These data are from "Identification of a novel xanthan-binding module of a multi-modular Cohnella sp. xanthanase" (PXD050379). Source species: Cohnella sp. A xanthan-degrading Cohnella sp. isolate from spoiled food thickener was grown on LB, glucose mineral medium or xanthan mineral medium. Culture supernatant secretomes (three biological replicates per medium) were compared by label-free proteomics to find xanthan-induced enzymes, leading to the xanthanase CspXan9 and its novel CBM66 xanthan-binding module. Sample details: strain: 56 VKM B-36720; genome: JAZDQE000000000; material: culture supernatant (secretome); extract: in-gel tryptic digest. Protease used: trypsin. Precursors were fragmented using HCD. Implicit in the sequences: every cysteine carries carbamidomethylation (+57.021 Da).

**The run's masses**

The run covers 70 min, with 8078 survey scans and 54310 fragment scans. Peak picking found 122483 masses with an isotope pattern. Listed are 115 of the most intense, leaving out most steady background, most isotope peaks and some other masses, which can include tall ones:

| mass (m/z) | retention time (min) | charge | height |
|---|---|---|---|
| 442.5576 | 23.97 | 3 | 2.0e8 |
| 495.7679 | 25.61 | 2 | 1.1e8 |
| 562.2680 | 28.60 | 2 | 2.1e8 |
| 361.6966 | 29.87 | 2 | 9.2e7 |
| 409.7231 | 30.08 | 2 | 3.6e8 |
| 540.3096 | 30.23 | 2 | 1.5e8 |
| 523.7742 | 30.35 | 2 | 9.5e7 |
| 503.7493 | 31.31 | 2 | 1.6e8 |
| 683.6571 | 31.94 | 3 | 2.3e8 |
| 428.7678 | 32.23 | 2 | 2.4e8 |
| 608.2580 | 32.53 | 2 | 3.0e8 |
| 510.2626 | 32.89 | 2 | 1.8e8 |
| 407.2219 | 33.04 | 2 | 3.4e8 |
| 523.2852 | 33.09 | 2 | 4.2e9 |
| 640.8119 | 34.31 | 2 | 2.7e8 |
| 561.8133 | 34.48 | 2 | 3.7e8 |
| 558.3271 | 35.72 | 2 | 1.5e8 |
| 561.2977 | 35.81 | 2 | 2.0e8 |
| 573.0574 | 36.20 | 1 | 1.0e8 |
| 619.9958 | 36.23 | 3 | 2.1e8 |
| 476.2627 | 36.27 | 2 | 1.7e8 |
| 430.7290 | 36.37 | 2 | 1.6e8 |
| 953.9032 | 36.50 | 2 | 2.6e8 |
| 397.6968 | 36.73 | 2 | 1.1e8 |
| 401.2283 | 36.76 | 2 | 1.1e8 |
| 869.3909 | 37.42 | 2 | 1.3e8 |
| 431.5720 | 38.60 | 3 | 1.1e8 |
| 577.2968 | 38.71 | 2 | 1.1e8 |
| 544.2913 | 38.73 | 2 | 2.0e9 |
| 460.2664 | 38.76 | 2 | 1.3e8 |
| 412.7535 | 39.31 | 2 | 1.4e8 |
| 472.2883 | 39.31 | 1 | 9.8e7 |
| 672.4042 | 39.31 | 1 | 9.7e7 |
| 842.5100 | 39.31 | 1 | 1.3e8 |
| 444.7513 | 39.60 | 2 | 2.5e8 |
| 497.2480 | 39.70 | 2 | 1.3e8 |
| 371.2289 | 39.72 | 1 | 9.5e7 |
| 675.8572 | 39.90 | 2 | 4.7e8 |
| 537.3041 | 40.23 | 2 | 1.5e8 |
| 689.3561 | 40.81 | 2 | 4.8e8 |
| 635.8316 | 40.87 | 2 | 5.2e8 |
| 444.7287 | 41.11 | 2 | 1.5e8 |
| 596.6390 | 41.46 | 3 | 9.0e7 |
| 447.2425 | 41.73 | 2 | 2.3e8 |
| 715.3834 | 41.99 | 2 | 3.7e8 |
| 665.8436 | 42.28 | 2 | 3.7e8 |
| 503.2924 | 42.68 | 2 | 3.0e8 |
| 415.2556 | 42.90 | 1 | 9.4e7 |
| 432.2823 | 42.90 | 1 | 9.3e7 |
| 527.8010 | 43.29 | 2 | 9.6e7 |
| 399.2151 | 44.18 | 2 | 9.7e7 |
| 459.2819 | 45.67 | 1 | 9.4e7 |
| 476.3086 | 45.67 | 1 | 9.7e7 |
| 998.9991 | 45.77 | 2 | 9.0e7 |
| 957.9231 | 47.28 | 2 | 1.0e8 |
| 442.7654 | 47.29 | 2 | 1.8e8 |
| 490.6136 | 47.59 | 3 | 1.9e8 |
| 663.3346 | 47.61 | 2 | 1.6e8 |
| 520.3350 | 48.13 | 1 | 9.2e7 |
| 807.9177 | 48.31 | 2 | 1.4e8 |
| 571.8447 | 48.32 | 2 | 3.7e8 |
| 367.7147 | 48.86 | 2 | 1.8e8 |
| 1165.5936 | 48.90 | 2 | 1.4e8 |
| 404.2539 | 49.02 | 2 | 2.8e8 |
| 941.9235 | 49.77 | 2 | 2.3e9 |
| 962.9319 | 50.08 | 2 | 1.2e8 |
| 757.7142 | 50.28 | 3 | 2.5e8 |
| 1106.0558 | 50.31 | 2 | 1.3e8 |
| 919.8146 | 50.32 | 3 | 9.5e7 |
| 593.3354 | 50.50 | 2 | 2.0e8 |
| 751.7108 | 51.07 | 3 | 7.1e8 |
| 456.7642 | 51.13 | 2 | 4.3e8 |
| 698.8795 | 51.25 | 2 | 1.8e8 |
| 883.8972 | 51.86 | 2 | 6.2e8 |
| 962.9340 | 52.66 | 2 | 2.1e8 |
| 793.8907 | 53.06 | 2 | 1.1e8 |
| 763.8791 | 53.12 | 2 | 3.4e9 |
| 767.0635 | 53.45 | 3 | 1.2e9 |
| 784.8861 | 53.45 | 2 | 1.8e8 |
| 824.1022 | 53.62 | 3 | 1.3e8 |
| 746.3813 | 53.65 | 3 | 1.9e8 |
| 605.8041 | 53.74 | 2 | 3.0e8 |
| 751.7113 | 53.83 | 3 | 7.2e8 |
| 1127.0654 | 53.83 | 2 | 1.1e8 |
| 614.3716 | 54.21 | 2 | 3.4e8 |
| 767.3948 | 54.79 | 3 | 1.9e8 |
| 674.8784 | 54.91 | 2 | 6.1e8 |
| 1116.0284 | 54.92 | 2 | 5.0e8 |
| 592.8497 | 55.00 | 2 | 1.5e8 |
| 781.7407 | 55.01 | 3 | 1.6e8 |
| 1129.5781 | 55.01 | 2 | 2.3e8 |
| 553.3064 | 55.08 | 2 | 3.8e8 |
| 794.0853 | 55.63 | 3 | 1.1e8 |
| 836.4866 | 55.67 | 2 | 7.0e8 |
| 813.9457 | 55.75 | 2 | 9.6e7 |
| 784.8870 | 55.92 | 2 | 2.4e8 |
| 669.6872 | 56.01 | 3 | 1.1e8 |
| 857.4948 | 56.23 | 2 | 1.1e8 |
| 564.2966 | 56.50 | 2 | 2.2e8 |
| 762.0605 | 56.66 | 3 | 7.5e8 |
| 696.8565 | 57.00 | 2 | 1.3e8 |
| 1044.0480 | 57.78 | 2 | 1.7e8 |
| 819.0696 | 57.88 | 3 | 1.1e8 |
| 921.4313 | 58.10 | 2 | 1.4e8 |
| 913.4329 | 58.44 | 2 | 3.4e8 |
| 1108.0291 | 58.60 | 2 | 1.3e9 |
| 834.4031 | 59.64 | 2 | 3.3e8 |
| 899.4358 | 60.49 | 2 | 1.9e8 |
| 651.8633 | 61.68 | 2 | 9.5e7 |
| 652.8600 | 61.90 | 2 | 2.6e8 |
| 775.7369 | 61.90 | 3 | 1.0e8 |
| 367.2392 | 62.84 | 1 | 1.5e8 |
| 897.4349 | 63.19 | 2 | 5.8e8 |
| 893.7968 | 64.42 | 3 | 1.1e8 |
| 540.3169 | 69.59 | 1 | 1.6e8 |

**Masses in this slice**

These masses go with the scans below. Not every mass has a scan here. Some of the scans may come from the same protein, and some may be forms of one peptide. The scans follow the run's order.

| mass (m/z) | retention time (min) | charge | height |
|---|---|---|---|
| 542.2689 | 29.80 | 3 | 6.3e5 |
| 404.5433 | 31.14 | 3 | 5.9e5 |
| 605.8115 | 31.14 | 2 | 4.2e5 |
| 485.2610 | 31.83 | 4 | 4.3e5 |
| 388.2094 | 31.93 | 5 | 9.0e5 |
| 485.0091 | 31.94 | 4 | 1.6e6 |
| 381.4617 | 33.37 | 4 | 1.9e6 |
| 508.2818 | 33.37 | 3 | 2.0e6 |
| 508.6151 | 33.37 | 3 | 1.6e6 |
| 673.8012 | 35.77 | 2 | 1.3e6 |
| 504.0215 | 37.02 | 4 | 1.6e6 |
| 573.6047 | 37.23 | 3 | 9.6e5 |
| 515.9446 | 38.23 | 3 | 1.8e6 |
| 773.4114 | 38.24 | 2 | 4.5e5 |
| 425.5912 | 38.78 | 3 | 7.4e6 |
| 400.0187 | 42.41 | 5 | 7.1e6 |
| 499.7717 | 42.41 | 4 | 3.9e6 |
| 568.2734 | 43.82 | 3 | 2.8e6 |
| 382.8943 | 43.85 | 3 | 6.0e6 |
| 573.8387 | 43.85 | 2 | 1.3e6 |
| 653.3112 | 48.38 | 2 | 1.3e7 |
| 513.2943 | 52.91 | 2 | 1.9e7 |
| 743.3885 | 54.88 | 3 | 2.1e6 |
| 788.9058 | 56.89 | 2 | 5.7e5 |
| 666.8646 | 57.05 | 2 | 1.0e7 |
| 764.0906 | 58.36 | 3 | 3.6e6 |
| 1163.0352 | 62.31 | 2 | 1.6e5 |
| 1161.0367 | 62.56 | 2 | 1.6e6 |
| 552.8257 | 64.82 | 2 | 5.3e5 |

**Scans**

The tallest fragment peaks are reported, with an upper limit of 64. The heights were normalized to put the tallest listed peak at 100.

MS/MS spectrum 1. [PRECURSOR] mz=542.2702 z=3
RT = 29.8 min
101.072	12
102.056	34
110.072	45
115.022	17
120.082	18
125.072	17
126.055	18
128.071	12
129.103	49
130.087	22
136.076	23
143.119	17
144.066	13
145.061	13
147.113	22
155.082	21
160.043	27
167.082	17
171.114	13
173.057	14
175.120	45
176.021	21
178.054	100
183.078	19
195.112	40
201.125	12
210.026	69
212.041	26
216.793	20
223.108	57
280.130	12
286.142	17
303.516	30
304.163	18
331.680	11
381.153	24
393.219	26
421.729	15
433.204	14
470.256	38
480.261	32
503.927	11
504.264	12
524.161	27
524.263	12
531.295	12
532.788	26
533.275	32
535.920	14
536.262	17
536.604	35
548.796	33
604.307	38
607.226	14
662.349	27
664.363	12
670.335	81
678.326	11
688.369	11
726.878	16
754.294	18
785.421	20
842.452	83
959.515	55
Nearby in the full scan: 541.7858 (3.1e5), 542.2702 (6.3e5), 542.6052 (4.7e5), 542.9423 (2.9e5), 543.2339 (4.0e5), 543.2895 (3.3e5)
Ion assignments:
101.072,Q immonium
102.056,E immonium
110.072,H immonium
145.061,a2
173.057,b2
175.120,y1
286.142,b3
304.163,y2
331.680,y5++
381.153,DQH internal
433.204,y3
480.261,y8++
503.927,y13+++
504.264,y13+++ iso1
536.262,precursor-H2O+++
536.604,precursor-NH3+++
548.796,y9++
604.307,y10-NH3++
662.349,y5
670.335,y11++
726.878,y12++
959.515,y8
Matches:
* DGLDQHPSITKEER [secure, 99%]
From: PrkA family serine protein kinase (KB449_06955, A0ABT6TCZ9, Cohnella hashimotonis)

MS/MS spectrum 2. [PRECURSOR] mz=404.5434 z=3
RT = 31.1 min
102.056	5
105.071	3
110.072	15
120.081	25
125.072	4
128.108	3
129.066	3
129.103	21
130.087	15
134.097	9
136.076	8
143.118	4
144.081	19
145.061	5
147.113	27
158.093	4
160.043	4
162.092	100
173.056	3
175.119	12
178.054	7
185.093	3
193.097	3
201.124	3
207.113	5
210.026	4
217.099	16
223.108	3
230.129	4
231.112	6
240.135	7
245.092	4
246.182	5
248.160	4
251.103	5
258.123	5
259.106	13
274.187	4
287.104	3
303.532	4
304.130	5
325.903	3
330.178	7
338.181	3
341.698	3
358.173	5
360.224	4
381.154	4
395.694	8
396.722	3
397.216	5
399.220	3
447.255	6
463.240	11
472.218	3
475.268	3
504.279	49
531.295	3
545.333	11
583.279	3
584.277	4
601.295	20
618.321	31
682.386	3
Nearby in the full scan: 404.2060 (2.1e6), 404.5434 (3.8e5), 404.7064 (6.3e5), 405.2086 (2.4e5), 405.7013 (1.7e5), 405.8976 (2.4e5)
Ion assignments:
110.072,H immonium
129.103,y1-H2O
130.087,y1-NH3
145.061,a2
147.113,y1
173.056,b2
248.160,y2
341.698,y6++
396.722,y7-H2O++
397.216,y7-NH3++
463.240,y8++
545.333,y5
682.386,y6
Matches:
* DGLDQHPSITK selected as M+1 [secure, 99%]
From: PrkA family serine protein kinase (KB449_06955, A0ABT6TCZ9, Cohnella hashimotonis)

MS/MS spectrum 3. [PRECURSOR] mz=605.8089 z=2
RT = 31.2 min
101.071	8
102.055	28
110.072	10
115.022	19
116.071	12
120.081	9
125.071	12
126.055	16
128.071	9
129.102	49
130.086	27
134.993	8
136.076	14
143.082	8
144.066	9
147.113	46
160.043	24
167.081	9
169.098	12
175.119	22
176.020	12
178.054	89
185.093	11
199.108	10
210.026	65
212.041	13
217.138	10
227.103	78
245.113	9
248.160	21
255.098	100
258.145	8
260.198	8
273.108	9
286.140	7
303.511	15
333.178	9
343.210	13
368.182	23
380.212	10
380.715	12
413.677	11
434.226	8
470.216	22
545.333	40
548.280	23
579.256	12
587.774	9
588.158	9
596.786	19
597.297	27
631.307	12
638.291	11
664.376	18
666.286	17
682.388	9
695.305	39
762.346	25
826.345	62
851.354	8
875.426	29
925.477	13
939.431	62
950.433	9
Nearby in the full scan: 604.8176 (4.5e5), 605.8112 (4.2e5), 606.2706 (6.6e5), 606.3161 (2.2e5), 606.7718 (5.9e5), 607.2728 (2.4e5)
Against scan 1, the neutral mass is about 414.19 Da lighter. Shared peaks include scan 1's b3. Shifted by that mass: scan 1's y5 to 248.160 (y2 here), y8 to 545.333 (y5 here).
Ion assignments:
101.071,Q immonium
110.072,H immonium
129.102,y1-H2O
130.086,y1-NH3
147.113,y1
248.160,y2
258.145,a3
286.140,b3
545.333,y5
597.297,precursor-NH3++
638.291,a6
664.376,y6-H2O
666.286,b6
682.388,y6
925.477,y8
Matches:
* DGLDQHPSITK [favoured, 75%]
* other [outside chance, 25%]
From: PrkA family serine protein kinase (KB449_06955, A0ABT6TCZ9, Cohnella hashimotonis), if the peptide is right

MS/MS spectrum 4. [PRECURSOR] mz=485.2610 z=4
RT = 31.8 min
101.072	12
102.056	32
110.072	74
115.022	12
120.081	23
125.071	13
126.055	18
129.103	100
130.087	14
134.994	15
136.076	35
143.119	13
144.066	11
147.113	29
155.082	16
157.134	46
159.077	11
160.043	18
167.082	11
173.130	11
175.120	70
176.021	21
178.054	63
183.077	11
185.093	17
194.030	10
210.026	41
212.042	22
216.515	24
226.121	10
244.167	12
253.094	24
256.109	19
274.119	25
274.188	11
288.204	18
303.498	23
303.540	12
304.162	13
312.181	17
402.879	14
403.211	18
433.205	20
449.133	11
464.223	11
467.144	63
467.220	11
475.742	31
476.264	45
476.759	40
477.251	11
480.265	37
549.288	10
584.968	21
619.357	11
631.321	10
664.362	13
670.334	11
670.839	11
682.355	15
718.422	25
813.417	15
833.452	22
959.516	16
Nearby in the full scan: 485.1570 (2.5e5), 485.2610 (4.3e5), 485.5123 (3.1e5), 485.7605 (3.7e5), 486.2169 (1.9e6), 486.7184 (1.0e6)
Ion assignments:
101.072,Q immonium
102.056,E immonium
110.072,H immonium
157.134,a2
175.120,y1
304.162,y2
433.205,y3
480.265,y8++
584.968,y15+++
670.334,y11++
670.839,y11++ iso1
959.516,y8
Matches:
* ALKDGLDQHPSITKEER selected as M+1 [probable, 85%]
* other [outside chance, 15%]
From: PrkA family serine protein kinase (KB449_06955, A0ABT6TCZ9, Cohnella hashimotonis)

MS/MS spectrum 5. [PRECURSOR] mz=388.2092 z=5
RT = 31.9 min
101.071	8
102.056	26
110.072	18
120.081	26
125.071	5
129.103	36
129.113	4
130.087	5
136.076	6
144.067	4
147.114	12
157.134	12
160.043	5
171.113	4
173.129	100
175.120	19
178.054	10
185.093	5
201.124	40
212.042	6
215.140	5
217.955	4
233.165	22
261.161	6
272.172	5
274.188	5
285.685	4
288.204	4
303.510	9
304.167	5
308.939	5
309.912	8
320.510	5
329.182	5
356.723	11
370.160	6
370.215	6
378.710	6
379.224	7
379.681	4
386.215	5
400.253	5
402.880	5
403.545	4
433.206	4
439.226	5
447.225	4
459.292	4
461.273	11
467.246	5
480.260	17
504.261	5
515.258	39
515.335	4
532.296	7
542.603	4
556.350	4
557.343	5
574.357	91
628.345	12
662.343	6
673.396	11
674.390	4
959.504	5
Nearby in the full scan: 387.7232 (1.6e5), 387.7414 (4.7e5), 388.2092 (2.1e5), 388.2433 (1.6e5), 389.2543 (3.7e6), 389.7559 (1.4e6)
Relative to scan 1, this peptide measures about 312.22 Da heavier. The peaks in common include that scan's y1, y2, y3, y5, y8 and y8++.
Ion assignments:
101.071,Q immonium
102.056,E immonium
110.072,H immonium
129.113,R immonium
157.134,a2
175.120,y1
304.167,y2
320.510,y8+++
433.206,y3
447.225,y11+++
480.260,y8++
662.343,y5
959.504,y8
Matches:
* ALKDGLDQHPSITKEER [probable, 90%]
From: PrkA family serine protein kinase (KB449_06955, A0ABT6TCZ9, Cohnella hashimotonis)

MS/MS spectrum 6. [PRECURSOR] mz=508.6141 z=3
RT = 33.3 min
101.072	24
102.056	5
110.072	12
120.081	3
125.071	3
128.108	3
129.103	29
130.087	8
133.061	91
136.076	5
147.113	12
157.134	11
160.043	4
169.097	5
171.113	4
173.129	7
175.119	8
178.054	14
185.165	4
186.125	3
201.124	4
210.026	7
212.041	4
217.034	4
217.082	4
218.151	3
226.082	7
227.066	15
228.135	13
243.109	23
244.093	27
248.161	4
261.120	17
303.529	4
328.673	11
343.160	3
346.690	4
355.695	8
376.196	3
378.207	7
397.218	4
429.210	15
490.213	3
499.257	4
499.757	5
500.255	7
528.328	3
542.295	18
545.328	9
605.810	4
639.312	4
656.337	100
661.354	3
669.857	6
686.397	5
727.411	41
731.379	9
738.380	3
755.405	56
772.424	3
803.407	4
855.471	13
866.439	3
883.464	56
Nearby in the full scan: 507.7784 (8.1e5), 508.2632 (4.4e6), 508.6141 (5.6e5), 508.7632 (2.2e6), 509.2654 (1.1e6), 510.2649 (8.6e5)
Ion assignments:
101.072,Q immonium
110.072,H immonium
129.103,y1-H2O
130.087,y1-NH3
147.113,y1
157.134,a2
248.161,y2
397.218,y7-NH3++
545.328,y5
605.810,y11++
669.857,y12++
Matches:
* ALKDGLDQHPSITK selected as M+1 [favoured, 70%]
* other [outside chance, 30%]
From: PrkA family serine protein kinase (KB449_06955, A0ABT6TCZ9, Cohnella hashimotonis), if the peptide is right

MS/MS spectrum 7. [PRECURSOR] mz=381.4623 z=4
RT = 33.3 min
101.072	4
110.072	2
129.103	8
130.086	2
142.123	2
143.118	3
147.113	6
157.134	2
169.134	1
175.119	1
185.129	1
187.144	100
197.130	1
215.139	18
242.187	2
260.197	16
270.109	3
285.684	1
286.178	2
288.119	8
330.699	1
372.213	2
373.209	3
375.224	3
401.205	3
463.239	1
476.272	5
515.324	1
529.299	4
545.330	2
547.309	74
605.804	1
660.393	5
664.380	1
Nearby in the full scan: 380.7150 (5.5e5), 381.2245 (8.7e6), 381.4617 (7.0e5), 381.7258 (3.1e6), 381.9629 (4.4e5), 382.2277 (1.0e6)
Ion assignments:
101.072,Q immonium
110.072,H immonium
129.103,y1-H2O
130.086,y1-NH3
147.113,y1
157.134,a2
185.129,b2
463.239,y8++
545.330,y5
605.804,y11++
664.380,y6-H2O
Matches:
* ALKDGLDQHPSITK [probable, 90%]
From: PrkA family serine protein kinase (KB449_06955, A0ABT6TCZ9, Cohnella hashimotonis)

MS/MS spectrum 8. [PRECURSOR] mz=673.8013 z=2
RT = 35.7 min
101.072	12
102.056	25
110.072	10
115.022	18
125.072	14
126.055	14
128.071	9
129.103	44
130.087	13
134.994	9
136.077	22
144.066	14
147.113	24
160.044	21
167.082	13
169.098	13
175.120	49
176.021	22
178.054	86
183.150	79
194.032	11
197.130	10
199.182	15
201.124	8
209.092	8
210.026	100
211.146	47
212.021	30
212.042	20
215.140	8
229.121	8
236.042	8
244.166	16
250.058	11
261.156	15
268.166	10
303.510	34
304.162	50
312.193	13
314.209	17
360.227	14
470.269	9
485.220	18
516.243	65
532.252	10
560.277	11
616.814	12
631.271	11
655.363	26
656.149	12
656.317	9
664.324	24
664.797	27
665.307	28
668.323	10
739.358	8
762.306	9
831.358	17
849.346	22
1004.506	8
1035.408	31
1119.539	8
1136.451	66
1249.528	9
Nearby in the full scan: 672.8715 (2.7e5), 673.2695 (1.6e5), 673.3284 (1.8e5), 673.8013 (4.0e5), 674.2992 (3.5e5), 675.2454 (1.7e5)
Ion assignments:
102.056,E immonium
175.120,y1
183.150,a2
211.146,b2
304.162,y2
312.193,b3
516.243,y4
631.271,y5
664.797,precursor-H2O++
762.306,y6
831.358,b8
849.346,y7
1035.408,y9
1136.451,y10
1249.528,y11
Matches:
* PLTGESMDPDER [secure, 99%]
From: PrkA family serine protein kinase (KB449_06955, A0ABT6TCZ9, Cohnella hashimotonis)

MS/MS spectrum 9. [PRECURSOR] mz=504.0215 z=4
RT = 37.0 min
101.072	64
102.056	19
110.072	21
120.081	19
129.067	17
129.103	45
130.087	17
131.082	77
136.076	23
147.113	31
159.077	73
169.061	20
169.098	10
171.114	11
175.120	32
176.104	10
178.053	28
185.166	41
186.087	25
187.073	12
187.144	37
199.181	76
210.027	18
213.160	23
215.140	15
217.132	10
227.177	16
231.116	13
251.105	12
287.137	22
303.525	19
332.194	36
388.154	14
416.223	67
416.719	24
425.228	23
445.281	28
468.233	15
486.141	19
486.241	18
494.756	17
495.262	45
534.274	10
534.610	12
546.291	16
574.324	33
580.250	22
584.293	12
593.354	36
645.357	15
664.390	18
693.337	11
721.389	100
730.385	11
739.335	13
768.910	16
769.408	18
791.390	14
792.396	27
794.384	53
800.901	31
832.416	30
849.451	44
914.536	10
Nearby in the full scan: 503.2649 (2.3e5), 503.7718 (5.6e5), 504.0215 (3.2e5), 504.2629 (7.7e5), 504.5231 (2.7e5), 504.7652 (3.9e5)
Ion assignments:
101.072,Q immonium
110.072,H immonium
175.120,y1
199.181,a2
227.177,b2
534.274,y14+++
534.610,y14+++ iso1
574.324,y10-NH3++
593.354,y5
664.390,y6
768.910,y14-CH4SO++
769.408,y14-CH4SO++ iso1
792.396,y14-NH3++
800.901,y14++
914.536,y8
Matches:
* LIGQSDM[Oxidation]SHIHIAPHALR selected as M+1 [favoured, 70%]
* other [outside chance, 30%]
From: PrkA family serine protein kinase (KB449_06955, A0ABT6TCZ9, Cohnella hashimotonis), if the peptide is right

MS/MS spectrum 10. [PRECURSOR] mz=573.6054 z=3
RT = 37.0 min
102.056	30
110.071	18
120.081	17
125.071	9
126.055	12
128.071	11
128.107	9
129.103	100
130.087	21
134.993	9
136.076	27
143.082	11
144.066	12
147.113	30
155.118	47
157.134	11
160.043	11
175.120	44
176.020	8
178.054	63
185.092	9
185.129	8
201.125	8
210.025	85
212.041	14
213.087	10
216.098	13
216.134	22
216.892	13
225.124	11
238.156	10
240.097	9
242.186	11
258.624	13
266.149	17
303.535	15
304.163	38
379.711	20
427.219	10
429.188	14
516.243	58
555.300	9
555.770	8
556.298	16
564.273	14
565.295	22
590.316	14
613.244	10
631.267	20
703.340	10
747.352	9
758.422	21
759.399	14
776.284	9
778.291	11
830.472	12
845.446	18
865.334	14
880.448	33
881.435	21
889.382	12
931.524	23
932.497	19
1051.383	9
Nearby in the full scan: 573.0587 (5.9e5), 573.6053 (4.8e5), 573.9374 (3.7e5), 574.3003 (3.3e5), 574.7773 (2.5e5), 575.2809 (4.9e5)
Against scan 8, this peptide measures about 372.21 Da heavier. The peaks in common include scan 8's y1, y2, y4 and y5.
Ion assignments:
102.056,E immonium
175.120,y1
242.186,b2
258.624,y4++
304.163,y2
516.243,y4
631.267,y5
778.291,y6
865.334,y7
1051.383,y9
Matches:
* IKDPLTGESM[Oxidation]DPDER [secure, 99%]
From: PrkA family serine protein kinase (KB449_06955, A0ABT6TCZ9, Cohnella hashimotonis)

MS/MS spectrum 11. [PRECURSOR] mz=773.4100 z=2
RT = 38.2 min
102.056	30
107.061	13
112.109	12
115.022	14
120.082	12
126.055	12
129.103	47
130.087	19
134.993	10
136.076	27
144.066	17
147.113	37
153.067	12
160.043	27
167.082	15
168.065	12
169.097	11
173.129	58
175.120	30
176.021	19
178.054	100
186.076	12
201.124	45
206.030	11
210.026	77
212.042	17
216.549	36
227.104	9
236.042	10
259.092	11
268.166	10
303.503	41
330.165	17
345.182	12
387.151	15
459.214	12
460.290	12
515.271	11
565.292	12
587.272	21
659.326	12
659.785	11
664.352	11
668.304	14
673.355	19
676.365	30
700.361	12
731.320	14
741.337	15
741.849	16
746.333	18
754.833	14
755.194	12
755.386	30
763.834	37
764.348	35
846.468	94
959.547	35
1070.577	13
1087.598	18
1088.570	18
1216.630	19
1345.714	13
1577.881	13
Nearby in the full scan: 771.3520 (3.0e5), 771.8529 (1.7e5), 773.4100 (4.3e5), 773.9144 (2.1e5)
Ion assignments:
102.056,E immonium
129.103,y1-H2O
130.087,y1-NH3
147.113,y1
173.129,a2
201.124,b2
330.165,b3
387.151,EEQ internal
459.214,b4
460.290,y4
587.272,b5
659.326,y6-NH3
664.352,y12-H2O++
673.355,y12++
676.365,y6
700.361,b6
846.468,y8
959.547,y9
1070.577,y10-NH3
1087.598,y10
1216.630,y11
1345.714,y12
Matches:
* SIEEQIGISENAKK [secure, 99%]
From: PrkA family serine protein kinase (KB449_06955, A0ABT6TCZ9, Cohnella hashimotonis)

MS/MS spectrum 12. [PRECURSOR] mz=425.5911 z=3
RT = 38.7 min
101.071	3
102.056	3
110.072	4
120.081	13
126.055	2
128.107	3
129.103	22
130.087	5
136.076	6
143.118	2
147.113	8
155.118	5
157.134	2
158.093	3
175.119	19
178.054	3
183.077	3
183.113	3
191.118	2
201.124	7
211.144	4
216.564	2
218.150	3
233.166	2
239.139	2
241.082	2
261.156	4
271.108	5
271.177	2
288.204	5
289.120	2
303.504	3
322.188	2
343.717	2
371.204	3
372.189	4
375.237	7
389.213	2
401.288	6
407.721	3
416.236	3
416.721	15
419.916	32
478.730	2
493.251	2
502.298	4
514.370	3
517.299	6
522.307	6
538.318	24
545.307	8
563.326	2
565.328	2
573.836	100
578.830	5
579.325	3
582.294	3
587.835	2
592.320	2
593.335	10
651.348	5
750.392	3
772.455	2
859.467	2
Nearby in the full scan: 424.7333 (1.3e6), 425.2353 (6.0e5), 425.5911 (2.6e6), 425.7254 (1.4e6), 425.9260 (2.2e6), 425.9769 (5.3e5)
Ion assignments:
102.056,E immonium
120.081,F immonium
158.093,y1-NH3
175.119,y1
183.113,b2-NH3
271.177,y2-NH3
288.204,y2
401.288,y3
419.916,precursor-NH3+++
514.370,y4
538.318,y8++
565.328,y9-NH3++
573.836,y9++
772.455,y6
Matches:
* KAFREEILIR [secure, 99%]
From: PrkA family serine protein kinase (KB449_06955, A0ABT6TCZ9, Cohnella hashimotonis)

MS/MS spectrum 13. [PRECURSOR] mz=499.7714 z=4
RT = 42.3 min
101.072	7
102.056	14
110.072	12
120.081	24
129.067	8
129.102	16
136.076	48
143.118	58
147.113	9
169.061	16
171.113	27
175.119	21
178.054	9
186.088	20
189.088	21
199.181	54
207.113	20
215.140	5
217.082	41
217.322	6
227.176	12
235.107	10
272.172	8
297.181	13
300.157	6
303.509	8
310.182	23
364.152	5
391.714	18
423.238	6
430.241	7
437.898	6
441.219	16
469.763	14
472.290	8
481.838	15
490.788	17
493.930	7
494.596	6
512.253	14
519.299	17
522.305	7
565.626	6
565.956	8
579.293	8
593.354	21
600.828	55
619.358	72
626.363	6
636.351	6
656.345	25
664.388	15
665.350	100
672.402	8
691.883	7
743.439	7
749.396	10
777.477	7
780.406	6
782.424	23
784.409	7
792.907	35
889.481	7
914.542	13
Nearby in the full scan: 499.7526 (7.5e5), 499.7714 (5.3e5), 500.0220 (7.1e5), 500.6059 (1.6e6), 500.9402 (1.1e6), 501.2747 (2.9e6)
Ion assignments:
101.072,Q immonium
110.072,H immonium
175.119,y1
199.181,a2
227.176,b2
297.181,y5++
593.354,y5
626.363,y11++
664.388,y6
691.883,y12++
749.396,y13++
777.477,y7
792.907,y14++
914.542,y8
Matches:
* LIGQSDMSHIHIAPHALR [secure, 99%]
From: PrkA family serine protein kinase (KB449_06955, A0ABT6TCZ9, Cohnella hashimotonis)

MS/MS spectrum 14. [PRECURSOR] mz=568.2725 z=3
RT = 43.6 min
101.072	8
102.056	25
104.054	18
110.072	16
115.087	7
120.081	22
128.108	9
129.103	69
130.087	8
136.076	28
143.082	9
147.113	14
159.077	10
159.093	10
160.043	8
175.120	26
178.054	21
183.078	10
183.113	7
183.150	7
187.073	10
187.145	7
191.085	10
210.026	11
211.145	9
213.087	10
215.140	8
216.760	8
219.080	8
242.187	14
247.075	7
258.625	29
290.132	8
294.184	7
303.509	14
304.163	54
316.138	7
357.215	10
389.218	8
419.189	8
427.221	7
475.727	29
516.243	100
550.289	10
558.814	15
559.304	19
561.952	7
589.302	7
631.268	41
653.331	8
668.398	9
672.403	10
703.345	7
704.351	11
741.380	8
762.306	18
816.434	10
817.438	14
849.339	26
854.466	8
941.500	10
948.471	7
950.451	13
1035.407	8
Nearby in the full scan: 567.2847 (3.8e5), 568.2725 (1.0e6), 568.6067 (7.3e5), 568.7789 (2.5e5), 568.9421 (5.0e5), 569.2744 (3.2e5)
Relative to scan 10, the neutral mass is about 16.00 Da lighter. The peaks in common include scan 10's b2, y1, y2, y4, y4++ and y5. Shifted by that mass: scan 10's y6 to 762.306, y7 to 849.339, y9 to 1035.407.
Ion assignments:
102.056,E immonium
104.054,M immonium
175.120,y1
242.187,b2
258.625,y4++
304.163,y2
316.138,y5++
357.215,b3
419.189,y3
427.221,DPLT internal
516.243,y4
631.268,y5
668.398,b6
762.306,y6
849.339,y7
854.466,b8
941.500,b9
1035.407,y9
Matches:
* IKDPLTGESMDPDER [secure, 99%]
From: PrkA family serine protein kinase (KB449_06955, A0ABT6TCZ9, Cohnella hashimotonis)

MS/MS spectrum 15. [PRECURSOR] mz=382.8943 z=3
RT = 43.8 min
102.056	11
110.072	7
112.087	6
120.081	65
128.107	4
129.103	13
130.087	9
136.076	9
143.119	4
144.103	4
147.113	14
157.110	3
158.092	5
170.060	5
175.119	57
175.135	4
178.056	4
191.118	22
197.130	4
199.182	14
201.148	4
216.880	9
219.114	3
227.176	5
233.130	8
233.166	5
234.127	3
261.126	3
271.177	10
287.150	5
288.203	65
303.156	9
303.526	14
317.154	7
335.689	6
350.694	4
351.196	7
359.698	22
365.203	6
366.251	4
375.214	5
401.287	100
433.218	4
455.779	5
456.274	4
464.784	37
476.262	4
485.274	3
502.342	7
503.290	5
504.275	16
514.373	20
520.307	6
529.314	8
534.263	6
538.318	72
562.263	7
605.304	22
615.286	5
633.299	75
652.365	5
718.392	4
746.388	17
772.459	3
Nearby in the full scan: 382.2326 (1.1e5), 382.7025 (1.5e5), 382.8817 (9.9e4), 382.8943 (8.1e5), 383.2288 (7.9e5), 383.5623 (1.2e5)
Relative to scan 12, this peptide measures about 128.09 Da lighter. Shared peaks include scan 12's y1, y2, y3, y4, y6 and y8++.
Ion assignments:
102.056,E immonium
112.087,R-NH3 immonium
120.081,F immonium
157.110,y1-H2O
158.092,y1-NH3
175.119,y1
191.118,a2
199.182,IL-CO internal
201.148,y3++
219.114,b2
227.176,IL internal
271.177,y2-NH3
288.203,y2
317.154,b5++
375.214,b3
401.287,y3
433.218,FRE internal
455.779,y7-H2O++
456.274,y7-NH3++
464.784,y7++
514.373,y4
529.314,y8-H2O++
538.318,y8++
562.263,FREE internal
605.304,a5
615.286,b5-H2O
633.299,b5
718.392,a6
746.388,b6
772.459,y6
Matches:
* AFREEILIR [secure, 99%]
From: PrkA family serine protein kinase (KB449_06955, A0ABT6TCZ9, Cohnella hashimotonis)

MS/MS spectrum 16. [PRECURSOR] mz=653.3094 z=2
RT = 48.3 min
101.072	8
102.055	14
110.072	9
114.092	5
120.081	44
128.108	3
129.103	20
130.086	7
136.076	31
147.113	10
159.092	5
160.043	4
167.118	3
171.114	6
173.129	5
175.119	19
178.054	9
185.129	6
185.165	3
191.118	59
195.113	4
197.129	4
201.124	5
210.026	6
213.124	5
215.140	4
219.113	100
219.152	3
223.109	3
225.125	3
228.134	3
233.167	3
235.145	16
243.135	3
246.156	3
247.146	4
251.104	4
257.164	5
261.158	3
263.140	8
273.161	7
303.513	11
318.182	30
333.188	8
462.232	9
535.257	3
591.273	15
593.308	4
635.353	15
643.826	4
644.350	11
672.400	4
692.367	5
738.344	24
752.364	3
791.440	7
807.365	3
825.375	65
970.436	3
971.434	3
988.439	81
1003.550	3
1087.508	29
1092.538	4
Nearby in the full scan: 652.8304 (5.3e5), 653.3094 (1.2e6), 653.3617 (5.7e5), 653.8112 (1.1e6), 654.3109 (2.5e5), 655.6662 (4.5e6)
Ion assignments:
102.055,E immonium
120.081,F immonium
136.076,Y immonium
175.119,y1
191.118,a2
219.113,b2
219.152,FV-CO internal
223.109,YS-CO internal
235.145,VY-CO internal
246.156,y2
247.146,FV internal
251.104,YS internal
263.140,VY internal
318.182,b3
333.188,y3
462.232,y4
535.257,y9-H2O++
591.273,y5
738.344,y6
807.365,y7-H2O
825.375,y7
970.436,y8-H2O
971.434,y8-H2O iso1
988.439,y8
1087.508,y9
Matches:
* AFVYSFEESAR [secure, 99%]
From: PrkA family serine protein kinase (KB449_06955, A0ABT6TCZ9, Cohnella hashimotonis)

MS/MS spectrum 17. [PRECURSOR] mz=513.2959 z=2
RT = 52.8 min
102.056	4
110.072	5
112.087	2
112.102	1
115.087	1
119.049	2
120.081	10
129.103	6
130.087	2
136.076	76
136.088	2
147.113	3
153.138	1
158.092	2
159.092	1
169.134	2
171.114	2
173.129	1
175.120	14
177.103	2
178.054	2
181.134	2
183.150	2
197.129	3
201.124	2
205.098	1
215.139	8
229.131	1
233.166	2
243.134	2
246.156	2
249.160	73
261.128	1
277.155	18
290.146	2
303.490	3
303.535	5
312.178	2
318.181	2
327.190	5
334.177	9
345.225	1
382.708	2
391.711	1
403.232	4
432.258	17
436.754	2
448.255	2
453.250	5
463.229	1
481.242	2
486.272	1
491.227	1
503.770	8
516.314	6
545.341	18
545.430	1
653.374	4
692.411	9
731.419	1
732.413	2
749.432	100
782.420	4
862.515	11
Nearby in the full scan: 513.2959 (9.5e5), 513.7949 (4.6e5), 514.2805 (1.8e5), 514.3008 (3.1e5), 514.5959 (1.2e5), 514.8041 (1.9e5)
Ion assignments:
112.087,R-NH3 immonium
120.081,F immonium
136.076,Y immonium
158.092,y1-NH3
171.114,LG internal
173.129,IS-CO internal
175.120,y1
177.103,GF-CO internal
201.124,IS internal
205.098,GF internal
229.131,y2-NH3
246.156,y2
249.160,a2
277.155,b2
318.181,LGF internal
334.177,b3
345.225,y3
432.258,y4
453.250,a4
481.242,b4
545.341,y5
692.411,y6
731.419,y7-H2O
749.432,y7
862.515,y8
Matches:
* YLGFISVAR [secure, 99%]
From: PrkA family serine protein kinase (KB449_06955, A0ABT6TCZ9, Cohnella hashimotonis)

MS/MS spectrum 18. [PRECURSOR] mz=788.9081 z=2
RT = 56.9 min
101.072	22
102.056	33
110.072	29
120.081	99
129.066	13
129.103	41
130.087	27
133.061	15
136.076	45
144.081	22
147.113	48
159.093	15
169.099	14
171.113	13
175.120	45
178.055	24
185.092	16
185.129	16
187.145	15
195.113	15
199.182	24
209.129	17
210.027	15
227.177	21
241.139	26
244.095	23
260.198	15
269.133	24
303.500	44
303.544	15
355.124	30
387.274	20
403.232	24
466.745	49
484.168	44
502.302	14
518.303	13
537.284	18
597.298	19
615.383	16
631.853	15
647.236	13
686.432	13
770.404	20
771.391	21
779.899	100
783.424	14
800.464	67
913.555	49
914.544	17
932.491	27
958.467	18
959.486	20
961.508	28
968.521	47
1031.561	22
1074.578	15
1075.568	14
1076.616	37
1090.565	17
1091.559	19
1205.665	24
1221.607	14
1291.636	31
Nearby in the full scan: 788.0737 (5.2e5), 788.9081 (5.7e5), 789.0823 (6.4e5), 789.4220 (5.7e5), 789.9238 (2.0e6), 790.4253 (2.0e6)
Ion assignments:
101.072,a1
102.056,E immonium
136.076,Y immonium
175.120,y1
244.095,b2
355.124,b3-NH3
387.274,y3
484.168,b4-NH3
502.302,y4
615.383,y5
647.236,b5-NH3
686.432,y6
779.899,precursor-H2O++
800.464,y7
913.555,y8
1076.616,y9
1205.665,y10
Matches:
* QDQEYINALDVLR [secure, 99%]
From: PrkA family serine protein kinase (KB449_06955, A0ABT6TCZ9, Cohnella hashimotonis)

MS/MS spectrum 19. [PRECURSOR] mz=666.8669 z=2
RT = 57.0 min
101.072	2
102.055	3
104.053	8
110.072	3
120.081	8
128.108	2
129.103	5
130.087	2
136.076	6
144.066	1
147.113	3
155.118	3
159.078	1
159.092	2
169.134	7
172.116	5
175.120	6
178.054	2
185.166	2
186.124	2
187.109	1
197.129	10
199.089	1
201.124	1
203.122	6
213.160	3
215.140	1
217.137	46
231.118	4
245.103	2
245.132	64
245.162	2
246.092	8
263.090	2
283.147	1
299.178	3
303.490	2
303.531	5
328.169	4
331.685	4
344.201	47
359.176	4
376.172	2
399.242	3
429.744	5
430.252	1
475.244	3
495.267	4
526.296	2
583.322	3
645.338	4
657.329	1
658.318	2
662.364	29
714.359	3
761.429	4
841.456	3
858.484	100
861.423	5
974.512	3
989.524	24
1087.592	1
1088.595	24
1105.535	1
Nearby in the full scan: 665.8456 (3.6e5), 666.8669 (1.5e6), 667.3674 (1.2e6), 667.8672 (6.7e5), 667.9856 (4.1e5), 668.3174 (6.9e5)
Ion assignments:
104.053,M immonium
136.076,Y immonium
169.134,PV-CO internal
175.120,y1
185.166,IV-CO internal
197.129,PV internal
203.122,VM-CO internal
213.160,IV internal
217.137,a2
231.118,VM internal
245.132,b2
328.169,VMP internal
331.685,y5++
344.201,b3
429.744,y7++
475.244,b4
495.267,y8++
645.338,y5-NH3
662.364,y5
761.429,y6
841.456,y7-NH3
858.484,y7
989.524,y8
1088.595,y9
Matches:
* MIVMPVPYNLR [secure, 99%]
From: PrkA family serine protein kinase (KB449_06955, A0ABT6TCZ9, Cohnella hashimotonis)
Likely interfering peptide: MNILFMGPPGAGK, charge 2, m/z 666.85; its peaks: y1 147.113, b2 246.092, b3 359.176, y6 526.296, y7 583.322, y8 714.359, y10 974.512, y11 1087.592

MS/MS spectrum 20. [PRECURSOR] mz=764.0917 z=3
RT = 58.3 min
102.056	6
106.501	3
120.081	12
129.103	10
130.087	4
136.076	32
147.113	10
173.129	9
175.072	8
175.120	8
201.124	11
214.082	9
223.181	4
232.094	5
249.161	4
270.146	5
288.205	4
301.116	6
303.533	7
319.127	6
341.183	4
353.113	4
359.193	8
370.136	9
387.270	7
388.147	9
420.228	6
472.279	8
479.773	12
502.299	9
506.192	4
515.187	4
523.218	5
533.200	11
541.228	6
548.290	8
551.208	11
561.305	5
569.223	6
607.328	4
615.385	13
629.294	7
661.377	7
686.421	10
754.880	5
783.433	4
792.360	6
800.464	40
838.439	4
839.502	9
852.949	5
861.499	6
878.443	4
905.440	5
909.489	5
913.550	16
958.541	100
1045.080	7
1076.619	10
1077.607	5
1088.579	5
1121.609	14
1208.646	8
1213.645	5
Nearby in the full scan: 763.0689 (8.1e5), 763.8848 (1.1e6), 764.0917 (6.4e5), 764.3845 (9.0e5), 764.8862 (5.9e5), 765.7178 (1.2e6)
Ion assignments:
102.056,E immonium
136.076,Y immonium
173.129,a2
175.120,y1
201.124,b2
270.146,b3-H2O
288.205,y2
341.183,b4-H2O
359.193,b4
387.270,y3
472.279,b5
502.299,y4
607.328,b11++
615.385,y5
686.421,y6
783.433,y7-NH3
800.464,y7
852.949,y14++
909.489,y15++
913.550,y8
1045.080,y18++
1076.619,y9
1088.579,y19++
1213.645,b11
Matches:
* ISSALIKQDQEYINALDVLR selected as M+1 [secure, 99%]
From: PrkA family serine protein kinase (KB449_06955, A0ABT6TCZ9, Cohnella hashimotonis)

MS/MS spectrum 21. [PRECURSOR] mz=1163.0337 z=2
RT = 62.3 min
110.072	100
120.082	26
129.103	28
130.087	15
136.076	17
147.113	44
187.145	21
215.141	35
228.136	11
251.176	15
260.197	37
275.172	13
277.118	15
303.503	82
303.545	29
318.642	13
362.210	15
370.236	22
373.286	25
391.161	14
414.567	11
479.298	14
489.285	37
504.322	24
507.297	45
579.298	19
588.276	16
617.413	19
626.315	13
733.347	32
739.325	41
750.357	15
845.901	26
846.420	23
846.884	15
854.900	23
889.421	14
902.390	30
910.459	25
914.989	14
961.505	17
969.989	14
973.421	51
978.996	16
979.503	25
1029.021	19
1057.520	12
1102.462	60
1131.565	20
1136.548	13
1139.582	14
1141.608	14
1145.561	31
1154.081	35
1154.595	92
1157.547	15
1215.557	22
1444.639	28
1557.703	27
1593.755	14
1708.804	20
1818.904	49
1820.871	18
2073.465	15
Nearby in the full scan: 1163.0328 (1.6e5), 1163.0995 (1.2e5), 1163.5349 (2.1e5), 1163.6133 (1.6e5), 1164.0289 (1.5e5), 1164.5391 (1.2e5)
Ion assignments:
120.082,F immonium
129.103,y1-H2O
130.087,y1-NH3
136.076,Y immonium
147.113,y1
187.145,a2
215.141,b2
275.172,y2
362.210,b3
579.298,y4
588.276,b5-NH3
739.325,y5
750.357,b6-H2O
902.390,y6
973.421,y7
1102.462,y8
1215.557,y9
1444.639,y11
1557.703,y12
Matches:
* TLFENYLDNIEAYCNW[Trp->Kynurenin]QK [probable, 90%]
From: PrkA family serine protein kinase (KB449_06955, A0ABT6TCZ9, Cohnella hashimotonis)

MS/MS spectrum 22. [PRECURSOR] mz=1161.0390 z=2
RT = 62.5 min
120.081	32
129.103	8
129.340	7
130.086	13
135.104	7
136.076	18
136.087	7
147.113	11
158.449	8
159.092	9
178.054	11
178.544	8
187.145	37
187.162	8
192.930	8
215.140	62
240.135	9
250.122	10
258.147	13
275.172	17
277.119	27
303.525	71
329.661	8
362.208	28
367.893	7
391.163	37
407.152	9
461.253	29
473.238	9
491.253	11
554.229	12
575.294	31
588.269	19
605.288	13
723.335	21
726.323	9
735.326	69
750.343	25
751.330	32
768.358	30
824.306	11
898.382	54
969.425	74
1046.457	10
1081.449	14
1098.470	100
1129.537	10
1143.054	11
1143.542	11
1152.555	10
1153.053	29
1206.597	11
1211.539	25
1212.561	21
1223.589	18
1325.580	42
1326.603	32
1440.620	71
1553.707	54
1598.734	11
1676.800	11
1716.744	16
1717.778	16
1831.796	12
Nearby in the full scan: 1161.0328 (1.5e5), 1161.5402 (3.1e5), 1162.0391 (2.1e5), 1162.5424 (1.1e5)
Compared with scan 21, the neutral mass is about 3.99 Da lighter. Recurring here: scan 21's b2, b3, y1 and y2. Shifted by that mass: scan 21's y5 to 735.326, y6 to 898.382, y7 to 969.425, y8 to 1098.470, y11 to 1440.620.
Ion assignments:
120.081,F immonium
129.103,y1-H2O
130.086,y1-NH3
136.076,Y immonium
147.113,y1
159.092,W immonium
187.145,a2
215.140,b2
258.147,y2-NH3
275.172,y2
277.119,FE internal
362.208,b3
391.163,FEN internal
461.253,y3
473.238,b4-H2O
491.253,b4
554.229,FENY internal
575.294,y4
588.269,b5-NH3
605.288,b5
735.326,y5
750.343,b6-H2O
751.330,b6-NH3
768.358,b6
898.382,y6
969.425,y7
1081.449,y8-NH3
1098.470,y8
1211.539,y9
1223.589,b10
1325.580,y10
1440.620,y11
1553.707,y12
Matches:
* TLFENYLDNIEAYCNWQK [secure, 99%]
From: PrkA family serine protein kinase (KB449_06955, A0ABT6TCZ9, Cohnella hashimotonis)

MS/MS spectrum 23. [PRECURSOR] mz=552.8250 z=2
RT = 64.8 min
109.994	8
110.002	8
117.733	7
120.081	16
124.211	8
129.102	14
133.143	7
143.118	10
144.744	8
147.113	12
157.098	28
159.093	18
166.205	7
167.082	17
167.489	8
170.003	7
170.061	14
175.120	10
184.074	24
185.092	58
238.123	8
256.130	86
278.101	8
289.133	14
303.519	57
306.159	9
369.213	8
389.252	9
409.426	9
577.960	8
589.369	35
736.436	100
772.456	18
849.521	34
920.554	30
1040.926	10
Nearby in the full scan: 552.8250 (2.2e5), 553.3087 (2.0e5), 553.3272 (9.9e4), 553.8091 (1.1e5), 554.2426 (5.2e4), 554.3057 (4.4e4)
Ion assignments:
120.081,F immonium
157.098,a2
167.082,b2-H2O
175.120,y1
185.092,b2
256.130,b3
369.213,b4
389.252,y3
589.369,y5
736.436,y6
849.521,y7
920.554,y8
Matches:
* [Acetyl]-AAAIFSILTR [probable, 85%]
* other [outside chance, 15%]
From: PrkA family serine protein kinase (KB449_06955, A0ABT6TCZ9, Cohnella hashimotonis)

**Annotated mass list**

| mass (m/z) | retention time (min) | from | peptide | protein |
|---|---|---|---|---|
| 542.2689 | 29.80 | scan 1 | DGLDQHPSITKEER | PrkA family serine protein kinase (A0ABT6TCZ9) |
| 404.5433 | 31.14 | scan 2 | DGLDQHPSITK selected as M+1 | PrkA family serine protein kinase (A0ABT6TCZ9) |
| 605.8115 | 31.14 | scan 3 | DGLDQHPSITK (uncertain) | PrkA family serine protein kinase (A0ABT6TCZ9), if the peptide is right |
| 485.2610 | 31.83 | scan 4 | ALKDGLDQHPSITKEER selected as M+1 | PrkA family serine protein kinase (A0ABT6TCZ9) |
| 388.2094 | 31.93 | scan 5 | ALKDGLDQHPSITKEER | PrkA family serine protein kinase (A0ABT6TCZ9) |
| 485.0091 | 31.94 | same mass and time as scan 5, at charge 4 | ALKDGLDQHPSITKEER | PrkA family serine protein kinase (A0ABT6TCZ9) |
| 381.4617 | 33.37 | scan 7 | ALKDGLDQHPSITK | PrkA family serine protein kinase (A0ABT6TCZ9) |
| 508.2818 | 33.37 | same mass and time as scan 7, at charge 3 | ALKDGLDQHPSITK | PrkA family serine protein kinase (A0ABT6TCZ9) |
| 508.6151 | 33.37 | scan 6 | ALKDGLDQHPSITK selected as M+1 (uncertain) | PrkA family serine protein kinase (A0ABT6TCZ9), if the peptide is right |
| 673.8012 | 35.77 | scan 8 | PLTGESMDPDER | PrkA family serine protein kinase (A0ABT6TCZ9) |
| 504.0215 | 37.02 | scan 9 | LIGQSDM[Oxidation]SHIHIAPHALR selected as M+1 (uncertain) | PrkA family serine protein kinase (A0ABT6TCZ9), if the peptide is right |
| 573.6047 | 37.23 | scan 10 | IKDPLTGESM[Oxidation]DPDER | PrkA family serine protein kinase (A0ABT6TCZ9) |
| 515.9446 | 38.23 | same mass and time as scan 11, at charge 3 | SIEEQIGISENAKK | PrkA family serine protein kinase (A0ABT6TCZ9) |
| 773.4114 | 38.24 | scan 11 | SIEEQIGISENAKK | PrkA family serine protein kinase (A0ABT6TCZ9) |
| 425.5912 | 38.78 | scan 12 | KAFREEILIR | PrkA family serine protein kinase (A0ABT6TCZ9) |
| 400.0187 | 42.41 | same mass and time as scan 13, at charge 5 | LIGQSDMSHIHIAPHALR | PrkA family serine protein kinase (A0ABT6TCZ9) |
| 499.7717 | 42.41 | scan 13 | LIGQSDMSHIHIAPHALR | PrkA family serine protein kinase (A0ABT6TCZ9) |
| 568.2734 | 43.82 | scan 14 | IKDPLTGESMDPDER | PrkA family serine protein kinase (A0ABT6TCZ9) |
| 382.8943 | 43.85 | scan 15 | AFREEILIR | PrkA family serine protein kinase (A0ABT6TCZ9) |
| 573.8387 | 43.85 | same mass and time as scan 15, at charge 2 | AFREEILIR | PrkA family serine protein kinase (A0ABT6TCZ9) |
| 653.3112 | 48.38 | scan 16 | AFVYSFEESAR | PrkA family serine protein kinase (A0ABT6TCZ9) |
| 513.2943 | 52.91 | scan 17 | YLGFISVAR | PrkA family serine protein kinase (A0ABT6TCZ9) |
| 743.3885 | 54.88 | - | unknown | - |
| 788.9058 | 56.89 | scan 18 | QDQEYINALDVLR | PrkA family serine protein kinase (A0ABT6TCZ9) |
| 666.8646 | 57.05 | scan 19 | MIVMPVPYNLR | PrkA family serine protein kinase (A0ABT6TCZ9) |
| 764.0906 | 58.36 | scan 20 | ISSALIKQDQEYINALDVLR selected as M+1 | PrkA family serine protein kinase (A0ABT6TCZ9) |
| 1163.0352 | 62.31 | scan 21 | TLFENYLDNIEAYCNW[Trp->Kynurenin]QK | PrkA family serine protein kinase (A0ABT6TCZ9) |
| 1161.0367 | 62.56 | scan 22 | TLFENYLDNIEAYCNWQK | PrkA family serine protein kinase (A0ABT6TCZ9) |
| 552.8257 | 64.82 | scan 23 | [Acetyl]-AAAIFSILTR | PrkA family serine protein kinase (A0ABT6TCZ9) |

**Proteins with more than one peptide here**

- Scans 1, 2, 4, 5, 7, 8, 10, 11, 12, 13, 14, 15, 16, 17, 18, 19, 20, 21, 22 and 23: 17 peptides of PrkA family serine protein kinase (KB449_06955, A0ABT6TCZ9, Cohnella hashimotonis). These scans cover residues 315-325, 336-363, 418-454, 457-465, 479-522 and 526-548 of its 631 residues. Scans 3, 6 and 9 may belong here too.